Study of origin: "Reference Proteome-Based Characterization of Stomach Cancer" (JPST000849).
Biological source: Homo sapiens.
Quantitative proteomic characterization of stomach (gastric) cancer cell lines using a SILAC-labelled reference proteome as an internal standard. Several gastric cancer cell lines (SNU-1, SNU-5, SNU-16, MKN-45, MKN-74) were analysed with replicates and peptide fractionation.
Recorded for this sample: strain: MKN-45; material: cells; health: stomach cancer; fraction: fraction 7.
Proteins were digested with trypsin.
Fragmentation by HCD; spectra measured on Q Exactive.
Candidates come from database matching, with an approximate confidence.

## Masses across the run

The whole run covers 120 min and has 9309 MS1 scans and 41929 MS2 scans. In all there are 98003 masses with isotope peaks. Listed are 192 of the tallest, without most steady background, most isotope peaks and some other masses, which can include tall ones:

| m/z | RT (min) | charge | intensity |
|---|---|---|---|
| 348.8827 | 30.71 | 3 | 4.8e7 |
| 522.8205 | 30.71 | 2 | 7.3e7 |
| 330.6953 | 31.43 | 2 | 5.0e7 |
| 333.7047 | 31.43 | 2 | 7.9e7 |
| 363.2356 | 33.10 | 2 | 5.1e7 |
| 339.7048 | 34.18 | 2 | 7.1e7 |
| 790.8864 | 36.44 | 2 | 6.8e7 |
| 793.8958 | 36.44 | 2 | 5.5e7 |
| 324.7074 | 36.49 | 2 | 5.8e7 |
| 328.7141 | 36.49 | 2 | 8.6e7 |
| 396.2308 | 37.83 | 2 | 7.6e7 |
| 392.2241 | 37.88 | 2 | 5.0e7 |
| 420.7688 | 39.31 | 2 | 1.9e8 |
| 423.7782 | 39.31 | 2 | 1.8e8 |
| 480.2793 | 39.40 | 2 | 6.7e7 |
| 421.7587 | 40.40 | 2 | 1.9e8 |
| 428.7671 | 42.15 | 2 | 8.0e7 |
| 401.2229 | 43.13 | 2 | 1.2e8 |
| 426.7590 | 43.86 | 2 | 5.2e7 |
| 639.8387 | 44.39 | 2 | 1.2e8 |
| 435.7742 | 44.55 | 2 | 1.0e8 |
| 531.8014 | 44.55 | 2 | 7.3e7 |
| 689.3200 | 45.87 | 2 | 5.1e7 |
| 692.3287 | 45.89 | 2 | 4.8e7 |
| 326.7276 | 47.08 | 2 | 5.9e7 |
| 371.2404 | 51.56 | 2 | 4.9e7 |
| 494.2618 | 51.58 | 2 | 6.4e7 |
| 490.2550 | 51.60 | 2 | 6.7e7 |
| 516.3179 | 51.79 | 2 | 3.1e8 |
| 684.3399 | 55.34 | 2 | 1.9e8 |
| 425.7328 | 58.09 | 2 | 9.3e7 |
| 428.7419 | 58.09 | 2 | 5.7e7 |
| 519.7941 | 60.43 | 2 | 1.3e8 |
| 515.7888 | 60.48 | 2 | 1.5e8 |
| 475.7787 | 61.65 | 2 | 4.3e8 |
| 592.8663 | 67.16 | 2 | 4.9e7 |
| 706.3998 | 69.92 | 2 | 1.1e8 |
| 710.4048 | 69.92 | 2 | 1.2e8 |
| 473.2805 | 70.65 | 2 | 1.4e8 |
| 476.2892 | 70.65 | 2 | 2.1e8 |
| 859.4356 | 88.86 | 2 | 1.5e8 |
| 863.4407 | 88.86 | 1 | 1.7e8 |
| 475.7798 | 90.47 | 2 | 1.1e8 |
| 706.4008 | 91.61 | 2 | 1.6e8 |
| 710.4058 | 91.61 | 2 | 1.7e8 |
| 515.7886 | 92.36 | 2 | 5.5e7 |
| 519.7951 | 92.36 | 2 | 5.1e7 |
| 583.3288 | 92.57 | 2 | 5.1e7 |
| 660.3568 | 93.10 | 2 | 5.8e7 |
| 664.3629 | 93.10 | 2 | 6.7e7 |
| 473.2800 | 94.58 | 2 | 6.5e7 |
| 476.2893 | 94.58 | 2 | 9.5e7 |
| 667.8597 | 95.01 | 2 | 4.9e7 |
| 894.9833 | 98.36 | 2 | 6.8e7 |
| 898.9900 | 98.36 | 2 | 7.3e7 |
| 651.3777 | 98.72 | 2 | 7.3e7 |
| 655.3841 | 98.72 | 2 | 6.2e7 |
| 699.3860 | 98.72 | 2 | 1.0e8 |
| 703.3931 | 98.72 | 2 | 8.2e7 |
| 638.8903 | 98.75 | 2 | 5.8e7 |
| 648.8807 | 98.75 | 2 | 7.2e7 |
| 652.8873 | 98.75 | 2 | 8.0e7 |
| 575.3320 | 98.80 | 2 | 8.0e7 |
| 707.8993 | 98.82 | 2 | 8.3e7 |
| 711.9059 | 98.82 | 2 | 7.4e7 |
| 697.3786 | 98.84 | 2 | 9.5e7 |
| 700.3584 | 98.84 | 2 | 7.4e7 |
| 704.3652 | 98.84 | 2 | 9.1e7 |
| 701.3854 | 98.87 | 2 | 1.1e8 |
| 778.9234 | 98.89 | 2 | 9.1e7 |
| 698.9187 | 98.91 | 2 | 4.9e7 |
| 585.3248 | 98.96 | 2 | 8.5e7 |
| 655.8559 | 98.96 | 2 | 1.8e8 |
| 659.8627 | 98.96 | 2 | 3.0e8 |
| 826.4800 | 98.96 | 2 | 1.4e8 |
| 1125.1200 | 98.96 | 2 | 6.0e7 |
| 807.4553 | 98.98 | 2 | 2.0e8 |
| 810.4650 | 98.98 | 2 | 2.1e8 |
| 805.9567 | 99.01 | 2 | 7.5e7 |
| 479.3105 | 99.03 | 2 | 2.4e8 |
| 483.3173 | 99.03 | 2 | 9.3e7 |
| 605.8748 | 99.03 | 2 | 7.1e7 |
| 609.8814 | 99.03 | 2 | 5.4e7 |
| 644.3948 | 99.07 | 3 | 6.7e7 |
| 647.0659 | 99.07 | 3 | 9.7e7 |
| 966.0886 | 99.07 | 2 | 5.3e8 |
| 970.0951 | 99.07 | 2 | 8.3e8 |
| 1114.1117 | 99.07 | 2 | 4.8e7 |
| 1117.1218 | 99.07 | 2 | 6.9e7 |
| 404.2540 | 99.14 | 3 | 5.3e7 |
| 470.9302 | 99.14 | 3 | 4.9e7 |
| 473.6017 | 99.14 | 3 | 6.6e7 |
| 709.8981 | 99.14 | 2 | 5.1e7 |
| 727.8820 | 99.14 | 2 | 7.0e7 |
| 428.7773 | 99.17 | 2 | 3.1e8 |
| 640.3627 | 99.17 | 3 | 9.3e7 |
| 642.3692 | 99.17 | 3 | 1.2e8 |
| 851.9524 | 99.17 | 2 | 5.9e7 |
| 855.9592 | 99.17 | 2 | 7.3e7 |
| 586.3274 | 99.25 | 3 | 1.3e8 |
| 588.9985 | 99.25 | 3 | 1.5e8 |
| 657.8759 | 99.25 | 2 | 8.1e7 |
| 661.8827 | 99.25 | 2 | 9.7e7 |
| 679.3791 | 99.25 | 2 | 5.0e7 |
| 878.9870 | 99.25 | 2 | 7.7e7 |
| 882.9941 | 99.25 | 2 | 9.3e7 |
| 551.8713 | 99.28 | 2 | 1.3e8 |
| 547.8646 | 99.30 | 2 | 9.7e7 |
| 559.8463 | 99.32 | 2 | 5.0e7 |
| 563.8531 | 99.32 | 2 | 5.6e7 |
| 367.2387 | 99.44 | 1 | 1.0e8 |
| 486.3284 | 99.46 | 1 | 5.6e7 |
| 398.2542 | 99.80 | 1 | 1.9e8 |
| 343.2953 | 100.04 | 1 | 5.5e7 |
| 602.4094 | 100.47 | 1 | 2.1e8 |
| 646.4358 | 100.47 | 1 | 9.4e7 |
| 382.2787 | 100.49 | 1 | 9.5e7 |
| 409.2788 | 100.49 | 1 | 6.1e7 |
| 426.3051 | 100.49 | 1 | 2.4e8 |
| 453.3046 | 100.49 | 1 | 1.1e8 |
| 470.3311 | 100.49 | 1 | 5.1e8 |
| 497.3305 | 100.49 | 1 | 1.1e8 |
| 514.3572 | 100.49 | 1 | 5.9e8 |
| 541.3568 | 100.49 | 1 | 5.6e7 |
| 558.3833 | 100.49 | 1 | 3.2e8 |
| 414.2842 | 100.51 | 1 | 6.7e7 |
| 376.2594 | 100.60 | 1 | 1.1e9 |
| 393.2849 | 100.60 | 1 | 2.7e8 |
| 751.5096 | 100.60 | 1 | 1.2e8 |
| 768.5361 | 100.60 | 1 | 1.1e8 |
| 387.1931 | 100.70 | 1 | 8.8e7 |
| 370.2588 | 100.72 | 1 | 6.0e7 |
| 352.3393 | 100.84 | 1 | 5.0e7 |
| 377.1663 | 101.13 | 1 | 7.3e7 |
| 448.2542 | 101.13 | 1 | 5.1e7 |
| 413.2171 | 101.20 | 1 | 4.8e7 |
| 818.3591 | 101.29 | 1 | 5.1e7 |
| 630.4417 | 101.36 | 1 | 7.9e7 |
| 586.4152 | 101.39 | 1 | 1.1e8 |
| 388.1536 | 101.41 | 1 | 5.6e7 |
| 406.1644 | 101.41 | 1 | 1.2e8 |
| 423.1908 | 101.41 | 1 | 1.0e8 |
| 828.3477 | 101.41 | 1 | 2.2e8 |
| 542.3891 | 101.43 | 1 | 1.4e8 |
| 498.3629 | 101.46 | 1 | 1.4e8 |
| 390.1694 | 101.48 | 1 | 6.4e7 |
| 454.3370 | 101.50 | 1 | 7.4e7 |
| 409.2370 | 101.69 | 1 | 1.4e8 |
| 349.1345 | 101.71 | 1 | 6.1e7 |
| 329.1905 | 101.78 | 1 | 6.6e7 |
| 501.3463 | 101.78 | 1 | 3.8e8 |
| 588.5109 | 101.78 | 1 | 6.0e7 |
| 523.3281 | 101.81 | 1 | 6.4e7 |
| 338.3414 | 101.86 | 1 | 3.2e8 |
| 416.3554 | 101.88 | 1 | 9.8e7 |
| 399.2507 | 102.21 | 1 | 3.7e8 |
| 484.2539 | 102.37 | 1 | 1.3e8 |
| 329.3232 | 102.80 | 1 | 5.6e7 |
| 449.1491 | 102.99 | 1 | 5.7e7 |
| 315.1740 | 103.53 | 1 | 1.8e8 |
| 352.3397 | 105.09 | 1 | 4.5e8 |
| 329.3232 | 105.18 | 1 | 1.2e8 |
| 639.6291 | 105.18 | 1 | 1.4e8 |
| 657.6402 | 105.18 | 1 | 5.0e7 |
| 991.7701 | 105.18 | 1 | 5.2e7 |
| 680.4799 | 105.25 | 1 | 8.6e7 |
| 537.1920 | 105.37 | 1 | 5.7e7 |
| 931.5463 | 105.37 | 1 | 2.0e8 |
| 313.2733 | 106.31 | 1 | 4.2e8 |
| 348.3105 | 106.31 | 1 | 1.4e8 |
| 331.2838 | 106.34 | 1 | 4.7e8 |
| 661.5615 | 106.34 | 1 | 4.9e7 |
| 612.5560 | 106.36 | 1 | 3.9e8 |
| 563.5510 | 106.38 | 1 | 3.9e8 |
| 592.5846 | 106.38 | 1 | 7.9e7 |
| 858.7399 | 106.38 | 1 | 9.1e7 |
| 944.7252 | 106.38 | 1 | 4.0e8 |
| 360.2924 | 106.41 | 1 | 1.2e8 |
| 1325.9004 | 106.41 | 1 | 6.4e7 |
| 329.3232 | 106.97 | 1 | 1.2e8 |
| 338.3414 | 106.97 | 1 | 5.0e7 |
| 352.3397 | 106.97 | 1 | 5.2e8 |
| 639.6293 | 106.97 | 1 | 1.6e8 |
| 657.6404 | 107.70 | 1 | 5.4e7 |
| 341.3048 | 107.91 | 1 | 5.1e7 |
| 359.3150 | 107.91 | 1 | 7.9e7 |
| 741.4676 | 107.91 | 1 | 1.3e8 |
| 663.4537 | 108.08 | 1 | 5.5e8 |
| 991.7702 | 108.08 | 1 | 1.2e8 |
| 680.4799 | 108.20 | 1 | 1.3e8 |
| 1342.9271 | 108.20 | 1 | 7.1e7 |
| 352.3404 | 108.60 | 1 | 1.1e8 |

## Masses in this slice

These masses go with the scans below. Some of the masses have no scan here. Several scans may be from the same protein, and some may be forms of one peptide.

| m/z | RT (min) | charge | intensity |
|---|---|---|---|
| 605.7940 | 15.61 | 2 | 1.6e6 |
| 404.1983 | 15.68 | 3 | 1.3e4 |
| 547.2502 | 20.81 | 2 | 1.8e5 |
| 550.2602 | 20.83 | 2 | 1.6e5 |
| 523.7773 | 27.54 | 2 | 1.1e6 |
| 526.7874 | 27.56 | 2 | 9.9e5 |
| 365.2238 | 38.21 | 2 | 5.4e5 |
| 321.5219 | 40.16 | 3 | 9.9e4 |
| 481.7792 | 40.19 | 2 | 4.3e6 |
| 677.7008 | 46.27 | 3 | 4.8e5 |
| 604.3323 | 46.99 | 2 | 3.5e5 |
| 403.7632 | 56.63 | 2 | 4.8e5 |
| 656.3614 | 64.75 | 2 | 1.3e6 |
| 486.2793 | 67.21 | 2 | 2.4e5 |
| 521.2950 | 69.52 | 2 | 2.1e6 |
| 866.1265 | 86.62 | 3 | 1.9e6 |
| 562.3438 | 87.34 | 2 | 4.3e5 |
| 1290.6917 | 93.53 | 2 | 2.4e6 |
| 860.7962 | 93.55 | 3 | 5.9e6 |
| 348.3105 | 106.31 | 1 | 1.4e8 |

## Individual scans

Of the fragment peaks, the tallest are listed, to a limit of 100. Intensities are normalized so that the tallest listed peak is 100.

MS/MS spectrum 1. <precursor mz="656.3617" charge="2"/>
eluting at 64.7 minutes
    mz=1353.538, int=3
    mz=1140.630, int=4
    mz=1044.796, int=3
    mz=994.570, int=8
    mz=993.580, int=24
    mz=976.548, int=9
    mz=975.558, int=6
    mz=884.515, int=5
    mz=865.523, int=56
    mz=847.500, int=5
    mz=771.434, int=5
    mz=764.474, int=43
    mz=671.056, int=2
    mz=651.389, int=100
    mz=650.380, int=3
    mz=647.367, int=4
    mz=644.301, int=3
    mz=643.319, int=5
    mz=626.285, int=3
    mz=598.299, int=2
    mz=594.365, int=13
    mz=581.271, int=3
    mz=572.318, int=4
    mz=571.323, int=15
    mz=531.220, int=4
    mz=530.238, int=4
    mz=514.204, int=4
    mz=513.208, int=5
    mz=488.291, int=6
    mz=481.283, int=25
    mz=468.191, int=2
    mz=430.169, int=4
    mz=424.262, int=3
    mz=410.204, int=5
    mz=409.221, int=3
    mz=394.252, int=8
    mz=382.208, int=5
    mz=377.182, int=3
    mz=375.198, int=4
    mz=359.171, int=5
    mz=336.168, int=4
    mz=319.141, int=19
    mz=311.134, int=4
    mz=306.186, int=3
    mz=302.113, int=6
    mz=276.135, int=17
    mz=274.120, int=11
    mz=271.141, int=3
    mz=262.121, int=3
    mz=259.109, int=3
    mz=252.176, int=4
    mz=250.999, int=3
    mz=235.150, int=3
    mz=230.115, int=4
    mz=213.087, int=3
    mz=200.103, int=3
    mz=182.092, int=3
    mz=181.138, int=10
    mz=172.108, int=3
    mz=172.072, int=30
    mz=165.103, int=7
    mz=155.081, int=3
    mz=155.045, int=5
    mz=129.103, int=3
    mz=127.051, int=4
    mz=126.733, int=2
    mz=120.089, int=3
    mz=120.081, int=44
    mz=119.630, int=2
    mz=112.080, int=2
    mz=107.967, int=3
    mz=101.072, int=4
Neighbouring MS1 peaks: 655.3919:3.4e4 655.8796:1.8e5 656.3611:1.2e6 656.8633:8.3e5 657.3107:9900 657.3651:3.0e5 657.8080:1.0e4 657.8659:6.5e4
Explained peaks:
- y1, 181.138
- y2, 252.176
- y4, 394.252
- y5, 481.283
- y6, 594.365
- y7, 651.389
- y8, 764.474
- y9, 865.523
- y10, 993.580
- b2, 172.072
- b3, 319.141
- y2-NH3, 235.150
- y3-NH3, 306.186
- y9-H2O^2+, 424.262
- y10-H2O, 975.558
- y10-NH3, 976.548
- y10-H2O^2+, 488.291
- b2-NH3, 155.045
- b3-NH3, 302.113
- b4-NH3, 430.169
- b5-H2O, 530.238
- b5-NH3, 531.220
- b6-H2O, 643.319
- b6-NH3, 644.301
- internal QT, 230.115
- internal NF, 262.121
- internal FQ, 276.135
- internal FQT-H2O, 359.171
- internal FQT, 377.182
- immonium Q, 101.072
- immonium F, 120.081
Leading candidate: GNFQTIGLSAAAR(+6) (prob. 0.99)

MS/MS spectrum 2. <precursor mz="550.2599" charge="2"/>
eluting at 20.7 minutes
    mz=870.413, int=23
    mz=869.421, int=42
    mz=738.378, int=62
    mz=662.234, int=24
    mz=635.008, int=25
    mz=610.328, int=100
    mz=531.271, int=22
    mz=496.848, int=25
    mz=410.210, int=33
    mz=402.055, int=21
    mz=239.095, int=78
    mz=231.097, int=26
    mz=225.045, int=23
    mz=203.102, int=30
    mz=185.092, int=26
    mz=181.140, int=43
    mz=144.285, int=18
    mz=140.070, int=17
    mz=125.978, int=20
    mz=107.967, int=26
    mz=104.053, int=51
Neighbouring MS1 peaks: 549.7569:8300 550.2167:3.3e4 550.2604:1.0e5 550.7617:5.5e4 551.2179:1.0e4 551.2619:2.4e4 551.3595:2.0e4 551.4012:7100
Explained peaks:
- y1, 181.140
- y3, 410.210
- y5, 610.328
- y6, 738.378
- y7, 869.421
- b2, 231.097
- a2, 203.102
- immonium M, 104.053
Leading candidate: ETMQSLNDR(+6) (prob. 0.99)

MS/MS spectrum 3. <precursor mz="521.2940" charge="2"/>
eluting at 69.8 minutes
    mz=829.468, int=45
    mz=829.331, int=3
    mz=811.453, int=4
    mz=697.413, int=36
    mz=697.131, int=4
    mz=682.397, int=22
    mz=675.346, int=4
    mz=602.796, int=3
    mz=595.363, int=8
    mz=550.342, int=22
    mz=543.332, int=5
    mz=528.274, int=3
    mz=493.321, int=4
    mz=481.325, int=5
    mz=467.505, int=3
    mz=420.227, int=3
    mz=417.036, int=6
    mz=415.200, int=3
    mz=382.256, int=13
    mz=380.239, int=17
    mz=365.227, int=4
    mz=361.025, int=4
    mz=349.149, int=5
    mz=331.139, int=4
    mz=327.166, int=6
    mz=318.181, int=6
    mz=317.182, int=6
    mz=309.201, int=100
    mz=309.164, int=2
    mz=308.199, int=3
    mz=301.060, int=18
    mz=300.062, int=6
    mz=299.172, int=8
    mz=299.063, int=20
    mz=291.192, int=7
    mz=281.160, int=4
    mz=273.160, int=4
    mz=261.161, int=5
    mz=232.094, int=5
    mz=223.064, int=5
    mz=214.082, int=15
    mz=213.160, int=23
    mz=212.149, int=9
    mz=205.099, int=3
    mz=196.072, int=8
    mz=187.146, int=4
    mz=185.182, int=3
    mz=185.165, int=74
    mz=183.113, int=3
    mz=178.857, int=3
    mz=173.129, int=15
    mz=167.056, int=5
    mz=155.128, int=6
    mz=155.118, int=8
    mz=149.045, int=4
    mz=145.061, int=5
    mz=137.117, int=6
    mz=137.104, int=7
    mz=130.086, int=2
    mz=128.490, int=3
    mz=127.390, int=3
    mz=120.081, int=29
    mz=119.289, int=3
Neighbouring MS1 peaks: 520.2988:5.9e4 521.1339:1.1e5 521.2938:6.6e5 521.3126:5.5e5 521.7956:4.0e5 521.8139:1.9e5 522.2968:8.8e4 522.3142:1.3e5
Explained peaks:
- y1, 155.128
- y2, 212.149
- y3, 309.201
- y4, 380.239
- y5, 493.321
- y6, 550.342
- y7, 697.413
- b2, 145.061
- b3, 232.094
- y1-H2O, 137.117
- y3-H2O, 291.192
- b3-H2O, 214.082
- b4-H2O, 327.166
- internal IFG, 318.181
- immonium F, 120.081
Leading candidate: GSSIFGLAPGK(+8) (prob. 0.99)

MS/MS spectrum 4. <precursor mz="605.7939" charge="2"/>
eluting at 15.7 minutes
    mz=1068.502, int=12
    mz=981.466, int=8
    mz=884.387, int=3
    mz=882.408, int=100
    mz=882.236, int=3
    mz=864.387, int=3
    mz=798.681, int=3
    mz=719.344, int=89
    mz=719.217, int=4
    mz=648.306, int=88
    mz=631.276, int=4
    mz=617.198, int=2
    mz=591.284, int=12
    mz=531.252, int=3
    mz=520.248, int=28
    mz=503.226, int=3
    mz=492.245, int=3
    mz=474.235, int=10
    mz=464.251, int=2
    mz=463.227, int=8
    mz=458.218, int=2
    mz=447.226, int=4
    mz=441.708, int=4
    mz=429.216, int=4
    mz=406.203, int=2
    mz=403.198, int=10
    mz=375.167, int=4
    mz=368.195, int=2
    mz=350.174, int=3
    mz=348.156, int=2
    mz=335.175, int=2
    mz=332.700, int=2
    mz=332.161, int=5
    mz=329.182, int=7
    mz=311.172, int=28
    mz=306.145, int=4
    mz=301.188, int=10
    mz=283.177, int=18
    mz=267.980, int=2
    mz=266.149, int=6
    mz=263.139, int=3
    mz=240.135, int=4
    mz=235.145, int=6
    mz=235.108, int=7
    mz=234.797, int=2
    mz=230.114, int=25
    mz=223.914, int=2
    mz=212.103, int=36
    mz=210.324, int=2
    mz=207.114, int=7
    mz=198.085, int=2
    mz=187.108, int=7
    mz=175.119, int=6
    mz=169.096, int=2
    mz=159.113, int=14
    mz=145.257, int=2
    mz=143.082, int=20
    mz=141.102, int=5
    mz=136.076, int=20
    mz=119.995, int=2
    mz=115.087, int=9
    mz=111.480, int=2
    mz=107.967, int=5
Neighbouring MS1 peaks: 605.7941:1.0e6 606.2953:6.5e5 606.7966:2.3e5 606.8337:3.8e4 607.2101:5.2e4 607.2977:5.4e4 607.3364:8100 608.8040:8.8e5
Explained peaks:
- y1, 175.119
- y4, 406.203
- y5, 463.227
- y6, 520.248
- y7, 591.284
- y8, 648.306
- y9, 719.344
- y10, 882.408
- y10^2+, 441.708
- y12, 1068.502
- b2, 143.082
- b3, 230.114
- b4, 329.182
- b5, 492.245
- y6-NH3, 503.226
- y8-NH3, 631.276
- b3-H2O, 212.103
- b4-H2O, 311.172
- b5-H2O, 474.235
- a2, 115.087
- a4, 301.188
- a5, 464.251
- internal SV-CO, 159.113
- internal SV-H2O, 169.096
- internal SV, 187.108
- internal YA-CO, 207.114
- internal YA, 235.108
- internal VY-CO, 235.145
- internal VY, 263.139
- internal SVY-H2O, 332.161
- internal SVY, 350.174
- immonium Y, 136.076
Leading candidate: AASVYAGAGGSGSR (prob. 0.99)

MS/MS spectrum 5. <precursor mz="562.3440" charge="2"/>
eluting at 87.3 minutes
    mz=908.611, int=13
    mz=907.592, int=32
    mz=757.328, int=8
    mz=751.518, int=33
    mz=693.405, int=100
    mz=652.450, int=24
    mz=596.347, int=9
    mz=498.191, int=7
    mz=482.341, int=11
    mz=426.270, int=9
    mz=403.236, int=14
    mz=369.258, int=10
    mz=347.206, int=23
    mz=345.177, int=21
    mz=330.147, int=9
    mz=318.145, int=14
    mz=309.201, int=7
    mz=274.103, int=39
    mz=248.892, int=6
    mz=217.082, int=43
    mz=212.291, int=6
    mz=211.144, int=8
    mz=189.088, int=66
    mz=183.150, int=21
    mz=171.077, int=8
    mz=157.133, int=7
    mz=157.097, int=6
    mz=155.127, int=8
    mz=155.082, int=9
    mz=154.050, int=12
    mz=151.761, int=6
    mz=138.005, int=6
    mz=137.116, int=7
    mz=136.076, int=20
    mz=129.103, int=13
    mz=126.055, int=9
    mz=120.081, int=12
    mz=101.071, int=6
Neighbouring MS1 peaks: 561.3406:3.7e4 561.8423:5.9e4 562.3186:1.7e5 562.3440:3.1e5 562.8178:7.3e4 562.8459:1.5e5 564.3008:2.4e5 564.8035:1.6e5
Explained peaks:
- y1, 155.127
- y3, 369.258
- y4, 482.341
- y6, 652.450
- y7, 751.518
- y9, 907.592
- b2, 217.082
- b3, 274.103
- y1-H2O, 137.116
- a2, 189.088
- internal GV-CO, 129.103
- internal GV, 157.097
Leading candidate: SEGVVAVLLTK(+8) (prob. 0.99)

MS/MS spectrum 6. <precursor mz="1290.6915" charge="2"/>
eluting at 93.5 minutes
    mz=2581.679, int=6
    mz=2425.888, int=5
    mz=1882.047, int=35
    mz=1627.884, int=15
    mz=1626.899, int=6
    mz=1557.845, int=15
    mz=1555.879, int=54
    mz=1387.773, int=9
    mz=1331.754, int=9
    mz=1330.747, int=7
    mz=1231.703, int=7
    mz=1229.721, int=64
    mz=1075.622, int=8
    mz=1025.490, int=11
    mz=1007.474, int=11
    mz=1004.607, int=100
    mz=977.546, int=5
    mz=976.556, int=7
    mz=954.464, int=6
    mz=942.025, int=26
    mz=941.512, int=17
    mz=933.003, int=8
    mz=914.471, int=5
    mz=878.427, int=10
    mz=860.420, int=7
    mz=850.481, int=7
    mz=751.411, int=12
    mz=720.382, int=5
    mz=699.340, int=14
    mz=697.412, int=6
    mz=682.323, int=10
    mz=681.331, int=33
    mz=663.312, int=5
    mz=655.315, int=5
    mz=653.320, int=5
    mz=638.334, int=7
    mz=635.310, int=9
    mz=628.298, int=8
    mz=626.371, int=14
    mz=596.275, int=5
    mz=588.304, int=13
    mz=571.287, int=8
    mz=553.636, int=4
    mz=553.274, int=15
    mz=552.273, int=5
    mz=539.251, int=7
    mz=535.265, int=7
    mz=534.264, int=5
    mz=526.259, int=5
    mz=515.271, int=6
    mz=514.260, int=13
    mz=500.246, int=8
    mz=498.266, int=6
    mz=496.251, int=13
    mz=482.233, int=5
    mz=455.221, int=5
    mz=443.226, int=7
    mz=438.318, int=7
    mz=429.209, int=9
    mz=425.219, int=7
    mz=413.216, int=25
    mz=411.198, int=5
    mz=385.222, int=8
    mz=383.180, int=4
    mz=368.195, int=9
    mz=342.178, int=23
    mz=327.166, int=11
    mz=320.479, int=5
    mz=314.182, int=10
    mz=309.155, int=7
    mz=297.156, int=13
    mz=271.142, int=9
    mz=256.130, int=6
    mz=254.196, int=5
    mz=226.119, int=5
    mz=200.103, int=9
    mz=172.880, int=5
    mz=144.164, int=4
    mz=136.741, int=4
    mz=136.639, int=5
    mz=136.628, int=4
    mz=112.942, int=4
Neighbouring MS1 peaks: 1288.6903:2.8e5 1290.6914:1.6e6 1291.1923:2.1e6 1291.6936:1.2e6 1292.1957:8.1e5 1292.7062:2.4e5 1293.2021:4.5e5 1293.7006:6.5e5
Explained peaks:
- y2, 254.196
- y4, 438.318
- y6, 626.371
- y7, 697.412
- y10, 1004.607
- y11, 1075.622
- y13, 1229.721
- y14, 1330.747
- y15, 1387.773
- y17, 1555.879
- y18, 1626.899
- y21, 1882.047
- y21^2+, 941.512
- b3, 200.103
- b4, 271.142
- b5, 342.178
- b6, 413.216
- b7, 514.260
- b8, 571.287
- b9, 699.340
- b12, 954.464
- b13, 1025.490
- y21-NH3^2+, 933.003
- b7-H2O, 496.251
- b8-H2O, 553.274
- b9-H2O, 681.331
- b9-NH3, 682.323
- b13-H2O, 1007.474
- a5, 314.182
- a6, 385.222
- internal QP, 226.119
- internal PGT, 256.130
- internal APAG, 297.156
- internal PGTA, 327.166
- y14 13C, 1331.754
Leading candidate: GAAAAATGQPGTAPAGTPGAPPLAGMAIVK(+8) (prob. 0.99)

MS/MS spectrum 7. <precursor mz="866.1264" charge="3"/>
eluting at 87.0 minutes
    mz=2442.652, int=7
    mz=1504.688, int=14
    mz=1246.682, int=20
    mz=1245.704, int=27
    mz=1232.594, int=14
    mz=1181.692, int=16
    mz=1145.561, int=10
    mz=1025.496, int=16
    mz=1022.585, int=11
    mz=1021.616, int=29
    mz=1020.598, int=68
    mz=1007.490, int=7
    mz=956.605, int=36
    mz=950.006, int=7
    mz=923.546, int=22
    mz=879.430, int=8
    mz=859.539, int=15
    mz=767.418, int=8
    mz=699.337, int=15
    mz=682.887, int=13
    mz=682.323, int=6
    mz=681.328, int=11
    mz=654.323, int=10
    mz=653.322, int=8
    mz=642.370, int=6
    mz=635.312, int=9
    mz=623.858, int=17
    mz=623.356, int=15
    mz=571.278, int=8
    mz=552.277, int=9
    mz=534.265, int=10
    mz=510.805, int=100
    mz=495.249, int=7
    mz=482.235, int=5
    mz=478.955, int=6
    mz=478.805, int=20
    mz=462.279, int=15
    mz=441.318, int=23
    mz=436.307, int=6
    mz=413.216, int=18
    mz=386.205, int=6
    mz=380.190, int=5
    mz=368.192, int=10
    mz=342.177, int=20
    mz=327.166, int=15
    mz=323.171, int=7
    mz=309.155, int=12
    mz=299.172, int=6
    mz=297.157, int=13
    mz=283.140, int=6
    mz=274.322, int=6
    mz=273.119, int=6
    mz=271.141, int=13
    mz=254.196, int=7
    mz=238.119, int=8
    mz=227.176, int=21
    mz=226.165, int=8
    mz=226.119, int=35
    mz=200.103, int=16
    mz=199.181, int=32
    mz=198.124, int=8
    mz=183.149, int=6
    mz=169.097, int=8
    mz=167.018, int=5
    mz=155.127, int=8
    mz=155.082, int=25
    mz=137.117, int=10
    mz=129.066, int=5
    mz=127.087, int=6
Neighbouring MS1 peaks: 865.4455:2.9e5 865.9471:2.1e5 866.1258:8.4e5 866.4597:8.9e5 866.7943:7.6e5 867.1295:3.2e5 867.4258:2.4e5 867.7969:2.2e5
Against scan 6, the neutral mass is about 15.99 Da heavier. Recurring here: that scan's b3, b4, b5, b6, b8, b9, b13 and y2. Shifted by that mass: that scan's y6 to 642.370, y10 to 1020.598, y13 to 1245.704.
Explained peaks:
- y1, 155.127
- y2, 254.196
- y6, 642.370
- y9, 923.546
- y9^2+, 462.279
- y10, 1020.598
- y10^2+, 510.805
- y13, 1245.704
- y13^2+, 623.356
- b2, 129.066
- b3, 200.103
- b4, 271.141
- b5, 342.177
- b6, 413.216
- b8, 571.278
- b9, 699.337
- b13, 1025.496
- y1-H2O, 137.117
- y10-CH4SO, 956.605
- y10-CH4SO^2+, 478.805
- b9-H2O, 681.328
- b9-NH3, 682.323
- b13-H2O, 1007.490
- b16-H2O, 1232.594
- internal PG-CO, 127.087
- internal PG, 155.082
- internal AP, 169.097
- internal QP-CO, 198.124
- internal QP, 226.119
- internal GQP, 283.140
- internal APAG, 297.157
- internal PGAP, 323.171
- internal PGTA, 327.166
- y13^2+ 13C, 623.858
Leading candidate: GAAAAATGQPGTAPAGTPGAPPLAGM(ox)AIVK(+8) (prob. 0.90)

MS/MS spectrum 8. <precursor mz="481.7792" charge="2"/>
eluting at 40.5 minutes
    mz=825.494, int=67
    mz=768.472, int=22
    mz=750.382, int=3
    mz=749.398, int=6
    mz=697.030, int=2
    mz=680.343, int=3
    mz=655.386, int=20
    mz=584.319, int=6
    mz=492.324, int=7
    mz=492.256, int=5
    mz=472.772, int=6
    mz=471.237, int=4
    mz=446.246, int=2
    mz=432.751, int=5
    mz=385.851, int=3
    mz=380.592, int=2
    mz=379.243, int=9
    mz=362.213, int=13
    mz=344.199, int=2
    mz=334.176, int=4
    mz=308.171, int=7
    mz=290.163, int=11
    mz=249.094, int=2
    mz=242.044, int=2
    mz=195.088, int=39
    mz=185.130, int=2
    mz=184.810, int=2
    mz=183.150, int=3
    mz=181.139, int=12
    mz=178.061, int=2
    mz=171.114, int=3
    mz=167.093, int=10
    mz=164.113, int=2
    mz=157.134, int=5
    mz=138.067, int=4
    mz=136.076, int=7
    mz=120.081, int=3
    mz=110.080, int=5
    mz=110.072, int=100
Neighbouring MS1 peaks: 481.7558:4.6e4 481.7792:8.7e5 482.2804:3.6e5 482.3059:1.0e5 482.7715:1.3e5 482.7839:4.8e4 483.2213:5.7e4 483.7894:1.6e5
Explained peaks:
- y1, 181.139
- y3, 379.243
- y4, 492.324
- y5, 655.386
- y6, 768.472
- y7, 825.494
- b2, 195.088
- b3, 308.171
- b4, 471.237
- b5, 584.319
- y1-NH3, 164.113
- y3-NH3, 362.213
- b3-H2O, 290.163
- a2, 167.093
- prec-H2O^2+, 472.772
- internal GL, 171.114
- internal GLY, 334.176
- immonium H, 110.072
- immonium Y, 136.076
Leading candidate: HGLYLPTR(+6) (prob. 0.99)

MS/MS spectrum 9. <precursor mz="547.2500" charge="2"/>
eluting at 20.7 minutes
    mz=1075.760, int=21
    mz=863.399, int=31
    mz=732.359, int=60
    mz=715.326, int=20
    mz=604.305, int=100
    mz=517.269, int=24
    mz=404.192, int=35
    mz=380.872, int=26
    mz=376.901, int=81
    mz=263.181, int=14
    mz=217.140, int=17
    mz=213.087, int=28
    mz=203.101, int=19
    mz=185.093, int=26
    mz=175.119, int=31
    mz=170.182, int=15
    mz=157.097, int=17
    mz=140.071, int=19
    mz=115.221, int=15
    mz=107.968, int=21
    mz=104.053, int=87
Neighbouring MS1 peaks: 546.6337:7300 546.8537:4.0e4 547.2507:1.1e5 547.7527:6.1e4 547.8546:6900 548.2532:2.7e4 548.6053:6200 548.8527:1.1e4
Compared with scan 2, the neutral mass is about 6.02 Da lighter. Shifted by that mass: that scan's y1 to 175.119, y3 to 404.192, y5 to 604.305, y6 to 732.359, y7 to 863.399.
Explained peaks:
- y1, 175.119
- y3, 404.192
- y4, 517.269
- y5, 604.305
- y6, 732.359
- y7, 863.399
- y6-NH3, 715.326
- b2-H2O, 213.087
- a2, 203.101
- immonium M, 104.053
Leading candidate: ETMQSLNDR (prob. 0.99)

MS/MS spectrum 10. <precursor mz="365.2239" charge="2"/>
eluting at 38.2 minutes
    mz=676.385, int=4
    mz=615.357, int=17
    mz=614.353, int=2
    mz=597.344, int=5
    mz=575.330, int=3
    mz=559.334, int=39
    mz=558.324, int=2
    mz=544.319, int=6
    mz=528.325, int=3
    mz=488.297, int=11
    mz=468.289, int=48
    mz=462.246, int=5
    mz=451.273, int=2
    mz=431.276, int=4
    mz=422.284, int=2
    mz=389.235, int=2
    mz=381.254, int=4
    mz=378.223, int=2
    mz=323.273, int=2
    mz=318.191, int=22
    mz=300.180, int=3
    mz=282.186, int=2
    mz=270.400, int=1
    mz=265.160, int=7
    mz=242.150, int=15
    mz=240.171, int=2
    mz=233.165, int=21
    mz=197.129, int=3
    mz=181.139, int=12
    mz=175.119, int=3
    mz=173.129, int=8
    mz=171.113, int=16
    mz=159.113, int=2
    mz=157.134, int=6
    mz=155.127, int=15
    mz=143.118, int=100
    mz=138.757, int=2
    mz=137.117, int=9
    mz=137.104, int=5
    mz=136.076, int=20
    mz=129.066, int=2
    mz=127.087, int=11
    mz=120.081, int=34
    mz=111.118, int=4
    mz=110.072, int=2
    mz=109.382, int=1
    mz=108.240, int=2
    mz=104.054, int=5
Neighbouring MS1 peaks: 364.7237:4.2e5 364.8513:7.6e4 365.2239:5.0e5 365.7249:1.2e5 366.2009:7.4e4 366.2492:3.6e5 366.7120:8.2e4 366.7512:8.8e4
Explained peaks:
- y1, 155.127
- y2, 318.191
- y3, 431.276
- y4, 488.297
- y5, 559.334
- b2, 171.113
- b3, 242.150
- y1-H2O, 137.117
- y2-H2O, 300.180
- a2, 143.118
- internal AG, 129.066
- immonium Y, 136.076
Leading candidate: GIAGLYK(+8) (prob. 0.99)

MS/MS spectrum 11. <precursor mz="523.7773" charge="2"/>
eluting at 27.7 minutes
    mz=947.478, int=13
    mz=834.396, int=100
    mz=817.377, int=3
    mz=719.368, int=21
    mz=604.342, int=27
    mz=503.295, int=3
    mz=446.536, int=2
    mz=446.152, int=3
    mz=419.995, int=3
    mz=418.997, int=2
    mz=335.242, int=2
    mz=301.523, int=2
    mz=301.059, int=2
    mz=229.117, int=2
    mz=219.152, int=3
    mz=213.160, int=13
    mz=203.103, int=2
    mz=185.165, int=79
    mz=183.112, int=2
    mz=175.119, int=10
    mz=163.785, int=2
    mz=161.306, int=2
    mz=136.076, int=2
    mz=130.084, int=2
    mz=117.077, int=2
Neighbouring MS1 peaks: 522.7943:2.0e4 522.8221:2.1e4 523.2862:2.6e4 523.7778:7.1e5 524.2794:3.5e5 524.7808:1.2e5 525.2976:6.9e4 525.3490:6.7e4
Explained peaks:
- y1, 175.119
- y4, 503.295
- y5, 604.342
- y6, 719.368
- y7, 834.396
- y8, 947.478
- b2, 213.160
- y7-NH3, 817.377
- a2, 185.165
- internal ID, 229.117
- internal DDTN, 446.152
Leading candidate: VIDDTNITR (prob. 0.99)

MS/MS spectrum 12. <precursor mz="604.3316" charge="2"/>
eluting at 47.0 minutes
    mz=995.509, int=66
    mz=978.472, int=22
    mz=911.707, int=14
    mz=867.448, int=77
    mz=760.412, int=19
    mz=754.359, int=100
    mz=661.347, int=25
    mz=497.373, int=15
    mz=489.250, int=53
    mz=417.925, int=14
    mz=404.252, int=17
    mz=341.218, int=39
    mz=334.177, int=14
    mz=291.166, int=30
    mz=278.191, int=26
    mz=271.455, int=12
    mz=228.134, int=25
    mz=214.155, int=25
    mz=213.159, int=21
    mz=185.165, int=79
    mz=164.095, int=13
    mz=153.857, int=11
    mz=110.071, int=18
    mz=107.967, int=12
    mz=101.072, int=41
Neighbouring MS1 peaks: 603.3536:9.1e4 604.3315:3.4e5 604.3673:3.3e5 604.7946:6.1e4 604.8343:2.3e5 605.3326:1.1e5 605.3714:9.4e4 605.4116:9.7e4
Explained peaks:
- y2, 278.191
- y7, 754.359
- y8, 867.448
- y9, 995.509
- b2, 213.159
- b3, 341.218
- y9-NH3, 978.472
- y9-H2O^2+, 489.250
- a2, 185.165
- internal VQ, 228.134
- immonium Q, 101.072
Leading candidate: IVQISGNSMPR(+6) (prob. 0.80)

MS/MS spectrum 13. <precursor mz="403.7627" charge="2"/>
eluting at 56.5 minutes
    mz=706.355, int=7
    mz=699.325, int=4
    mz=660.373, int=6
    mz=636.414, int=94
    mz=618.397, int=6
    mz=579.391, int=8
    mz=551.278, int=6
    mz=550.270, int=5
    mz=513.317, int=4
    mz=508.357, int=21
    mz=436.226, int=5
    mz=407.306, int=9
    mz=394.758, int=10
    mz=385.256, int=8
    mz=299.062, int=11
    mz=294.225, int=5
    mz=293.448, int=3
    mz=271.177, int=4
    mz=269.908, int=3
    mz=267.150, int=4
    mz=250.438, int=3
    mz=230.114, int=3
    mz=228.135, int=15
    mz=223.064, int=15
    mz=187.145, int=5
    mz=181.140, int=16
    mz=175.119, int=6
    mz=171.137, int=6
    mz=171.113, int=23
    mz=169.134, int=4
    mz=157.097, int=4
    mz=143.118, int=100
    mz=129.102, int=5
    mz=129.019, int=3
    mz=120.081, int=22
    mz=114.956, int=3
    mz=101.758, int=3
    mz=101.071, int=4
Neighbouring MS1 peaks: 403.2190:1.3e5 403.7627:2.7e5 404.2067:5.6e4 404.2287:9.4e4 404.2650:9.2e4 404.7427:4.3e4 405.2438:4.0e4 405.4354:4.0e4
Explained peaks:
- y1, 181.140
- y2, 294.225
- y3, 407.306
- y4, 508.357
- y5, 579.391
- y6, 636.414
- b2, 171.113
- b3, 228.135
- y6-H2O, 618.397
- a2, 143.118
- prec-H2O^2+, 394.758
- internal GAT, 230.114
Leading candidate: GLGATLLR(+6) (prob. 0.99)

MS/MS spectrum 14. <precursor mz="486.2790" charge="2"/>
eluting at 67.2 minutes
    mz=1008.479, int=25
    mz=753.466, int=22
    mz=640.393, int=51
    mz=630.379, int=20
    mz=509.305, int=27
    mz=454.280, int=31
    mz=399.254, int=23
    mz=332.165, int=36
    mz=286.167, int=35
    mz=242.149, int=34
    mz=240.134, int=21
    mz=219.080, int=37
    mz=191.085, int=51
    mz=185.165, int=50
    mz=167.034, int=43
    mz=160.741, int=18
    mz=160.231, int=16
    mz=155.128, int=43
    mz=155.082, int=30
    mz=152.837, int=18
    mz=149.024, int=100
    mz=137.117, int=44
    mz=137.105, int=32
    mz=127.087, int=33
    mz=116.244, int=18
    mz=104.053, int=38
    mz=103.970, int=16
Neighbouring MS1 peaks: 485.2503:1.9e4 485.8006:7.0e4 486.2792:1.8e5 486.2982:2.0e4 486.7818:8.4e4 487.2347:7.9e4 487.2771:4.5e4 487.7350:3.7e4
Explained peaks:
- y1, 155.128
- y2, 286.167
- y3, 399.254
- y5, 640.393
- b2, 219.080
- b3, 332.165
- y1-H2O, 137.117
- y4-H2O, 509.305
- b2-CH4SO, 155.082
- a2, 191.085
- prec-CH4SO^2+, 454.280
- immonium M, 104.053
Leading candidate: M(ox)AILQIMK(+8) (prob. 0.99)

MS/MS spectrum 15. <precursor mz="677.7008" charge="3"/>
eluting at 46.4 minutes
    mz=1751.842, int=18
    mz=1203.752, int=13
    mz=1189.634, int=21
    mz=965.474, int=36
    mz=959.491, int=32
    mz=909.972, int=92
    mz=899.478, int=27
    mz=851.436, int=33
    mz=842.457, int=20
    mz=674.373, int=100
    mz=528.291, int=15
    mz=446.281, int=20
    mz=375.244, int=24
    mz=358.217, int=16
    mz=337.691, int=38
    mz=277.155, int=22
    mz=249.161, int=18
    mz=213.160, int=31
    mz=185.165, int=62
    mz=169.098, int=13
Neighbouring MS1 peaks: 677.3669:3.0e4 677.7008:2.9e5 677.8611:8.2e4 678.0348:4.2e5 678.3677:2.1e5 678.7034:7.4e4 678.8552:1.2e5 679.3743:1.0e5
Explained peaks:
- y3, 375.244
- y4, 446.281
- y6, 674.373
- y6^2+, 337.691
- y8, 842.457
- y9, 899.478
- y18^2+, 909.972
- y19^2+, 959.491
- b2, 213.160
- b12, 1189.634
- y3-NH3, 358.217
- a2, 185.165
- internal PA, 169.098
Leading candidate: IVAER(+6)PGTNSTGPAPMAPPR(+6) (prob. 0.90)

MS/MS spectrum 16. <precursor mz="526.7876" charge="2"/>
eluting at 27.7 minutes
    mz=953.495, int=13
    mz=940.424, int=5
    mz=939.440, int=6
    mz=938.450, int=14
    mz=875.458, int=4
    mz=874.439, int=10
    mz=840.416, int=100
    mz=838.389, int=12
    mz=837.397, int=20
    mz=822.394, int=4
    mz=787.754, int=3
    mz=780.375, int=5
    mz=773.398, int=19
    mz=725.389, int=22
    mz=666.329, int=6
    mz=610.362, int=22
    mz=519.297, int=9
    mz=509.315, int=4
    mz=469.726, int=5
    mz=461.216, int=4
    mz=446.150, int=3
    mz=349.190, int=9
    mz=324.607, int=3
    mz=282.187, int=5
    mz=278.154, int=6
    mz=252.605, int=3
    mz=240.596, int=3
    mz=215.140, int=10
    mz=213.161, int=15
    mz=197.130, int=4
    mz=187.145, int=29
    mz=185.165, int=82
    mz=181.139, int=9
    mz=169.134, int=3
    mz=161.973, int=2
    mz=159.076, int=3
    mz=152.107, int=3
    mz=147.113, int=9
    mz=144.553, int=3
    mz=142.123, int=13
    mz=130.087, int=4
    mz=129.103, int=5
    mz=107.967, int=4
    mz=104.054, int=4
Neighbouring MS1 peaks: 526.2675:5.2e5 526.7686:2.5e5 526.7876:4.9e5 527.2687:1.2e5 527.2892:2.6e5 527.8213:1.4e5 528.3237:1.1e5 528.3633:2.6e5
Compared with scan 11, the neutral mass is about 6.02 Da heavier. Shared peaks include scan 11's b2. Shifted by that mass: scan 11's y1 to 181.139, y4 to 509.315, y5 to 610.362, y6 to 725.389, y7 to 840.416.
Explained peaks:
- y1, 181.139
- y2, 282.187
- y4, 509.315
- y5, 610.362
- y6, 725.389
- y7, 840.416
- y8, 953.495
- b2, 213.161
- a2, 185.165
- internal IT-CO, 187.145
- internal IT-H2O, 197.130
- internal IT, 215.140
- internal DDTN, 446.150
Leading candidate: VIDDTNITR(+6) (prob. 0.99)

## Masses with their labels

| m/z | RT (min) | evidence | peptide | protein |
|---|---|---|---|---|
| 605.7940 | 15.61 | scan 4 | AASVYAGAGGSGSR | KRT18 (or a close relative) |
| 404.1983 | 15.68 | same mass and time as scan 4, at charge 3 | AASVYAGAGGSGSR | KRT18 (or a close relative) |
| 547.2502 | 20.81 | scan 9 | ETMQSLNDR | KRT18 (or a close relative) |
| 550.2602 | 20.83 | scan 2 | ETMQSLNDR(+6) | KRT18 (or a close relative) |
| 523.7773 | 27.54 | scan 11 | VIDDTNITR | KRT18 (or a close relative) |
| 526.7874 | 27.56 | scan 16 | VIDDTNITR(+6) | KRT18 (or a close relative) |
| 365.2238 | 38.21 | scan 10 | GIAGLYK(+8) | SLC25A22 |
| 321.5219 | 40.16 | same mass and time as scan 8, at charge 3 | HGLYLPTR(+6) | FASN |
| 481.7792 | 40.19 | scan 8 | HGLYLPTR(+6) | FASN |
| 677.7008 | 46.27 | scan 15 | IVAER(+6)PGTNSTGPAPMAPPR(+6) | TRIM28 |
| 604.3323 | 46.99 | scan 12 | IVQISGNSMPR(+6) (uncertain) | SLTM, if the peptide is right |
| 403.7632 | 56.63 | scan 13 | GLGATLLR(+6) | SLC25A22 (or a close relative) |
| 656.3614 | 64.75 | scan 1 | GNFQTIGLSAAAR(+6) | ALPP (or a close relative) |
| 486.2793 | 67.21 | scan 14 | M(ox)AILQIMK(+8) | TRIM28 |
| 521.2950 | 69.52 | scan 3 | GSSIFGLAPGK(+8) | ALPP (or a close relative) |
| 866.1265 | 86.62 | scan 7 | GAAAAATGQPGTAPAGTPGAPPLAGM(ox)AIVK(+8) | TRIM28 |
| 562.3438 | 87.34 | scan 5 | SEGVVAVLLTK(+8) | FASN |
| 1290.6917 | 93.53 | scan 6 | GAAAAATGQPGTAPAGTPGAPPLAGMAIVK(+8) | TRIM28 |
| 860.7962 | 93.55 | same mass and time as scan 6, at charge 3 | GAAAAATGQPGTAPAGTPGAPPLAGMAIVK(+8) | TRIM28 |
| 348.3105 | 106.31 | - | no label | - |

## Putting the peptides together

- Scans 1 and 3: 2 peptides of Alkaline phosphatase, placental type (ALPP, P05187). These scans cover residues 127-139 and 393-403 of its 535 residues. Each could also come from a close relative.
- Scans 2, 4, 9, 11 and 16: 3 peptides of Keratin, type I cytoskeletal 18 (KRT18, P05783). These scans cover residues 32-45, 82-90 and 188-196 of its 430 residues. 1 of the peptides could also come from a close relative.
- Scans 5 and 8: 2 peptides of Fatty acid synthase (FASN, P49327). These scans cover residues 225-235 and 1044-1051 of its 2511 residues.
- Scans 6, 7, 14 and 15: 3 peptides of Transcription intermediary factor 1-beta (TRIM28, Q13263). These scans cover residues 297-304, 408-427 and 525-554 of its 835 residues.
- Scans 10 and 13: 2 peptides of Mitochondrial glutamate carrier 1 (SLC25A22, Q9H936). These scans cover residues 182-196 of its 323 residues. 1 of the peptides could also come from a close relative.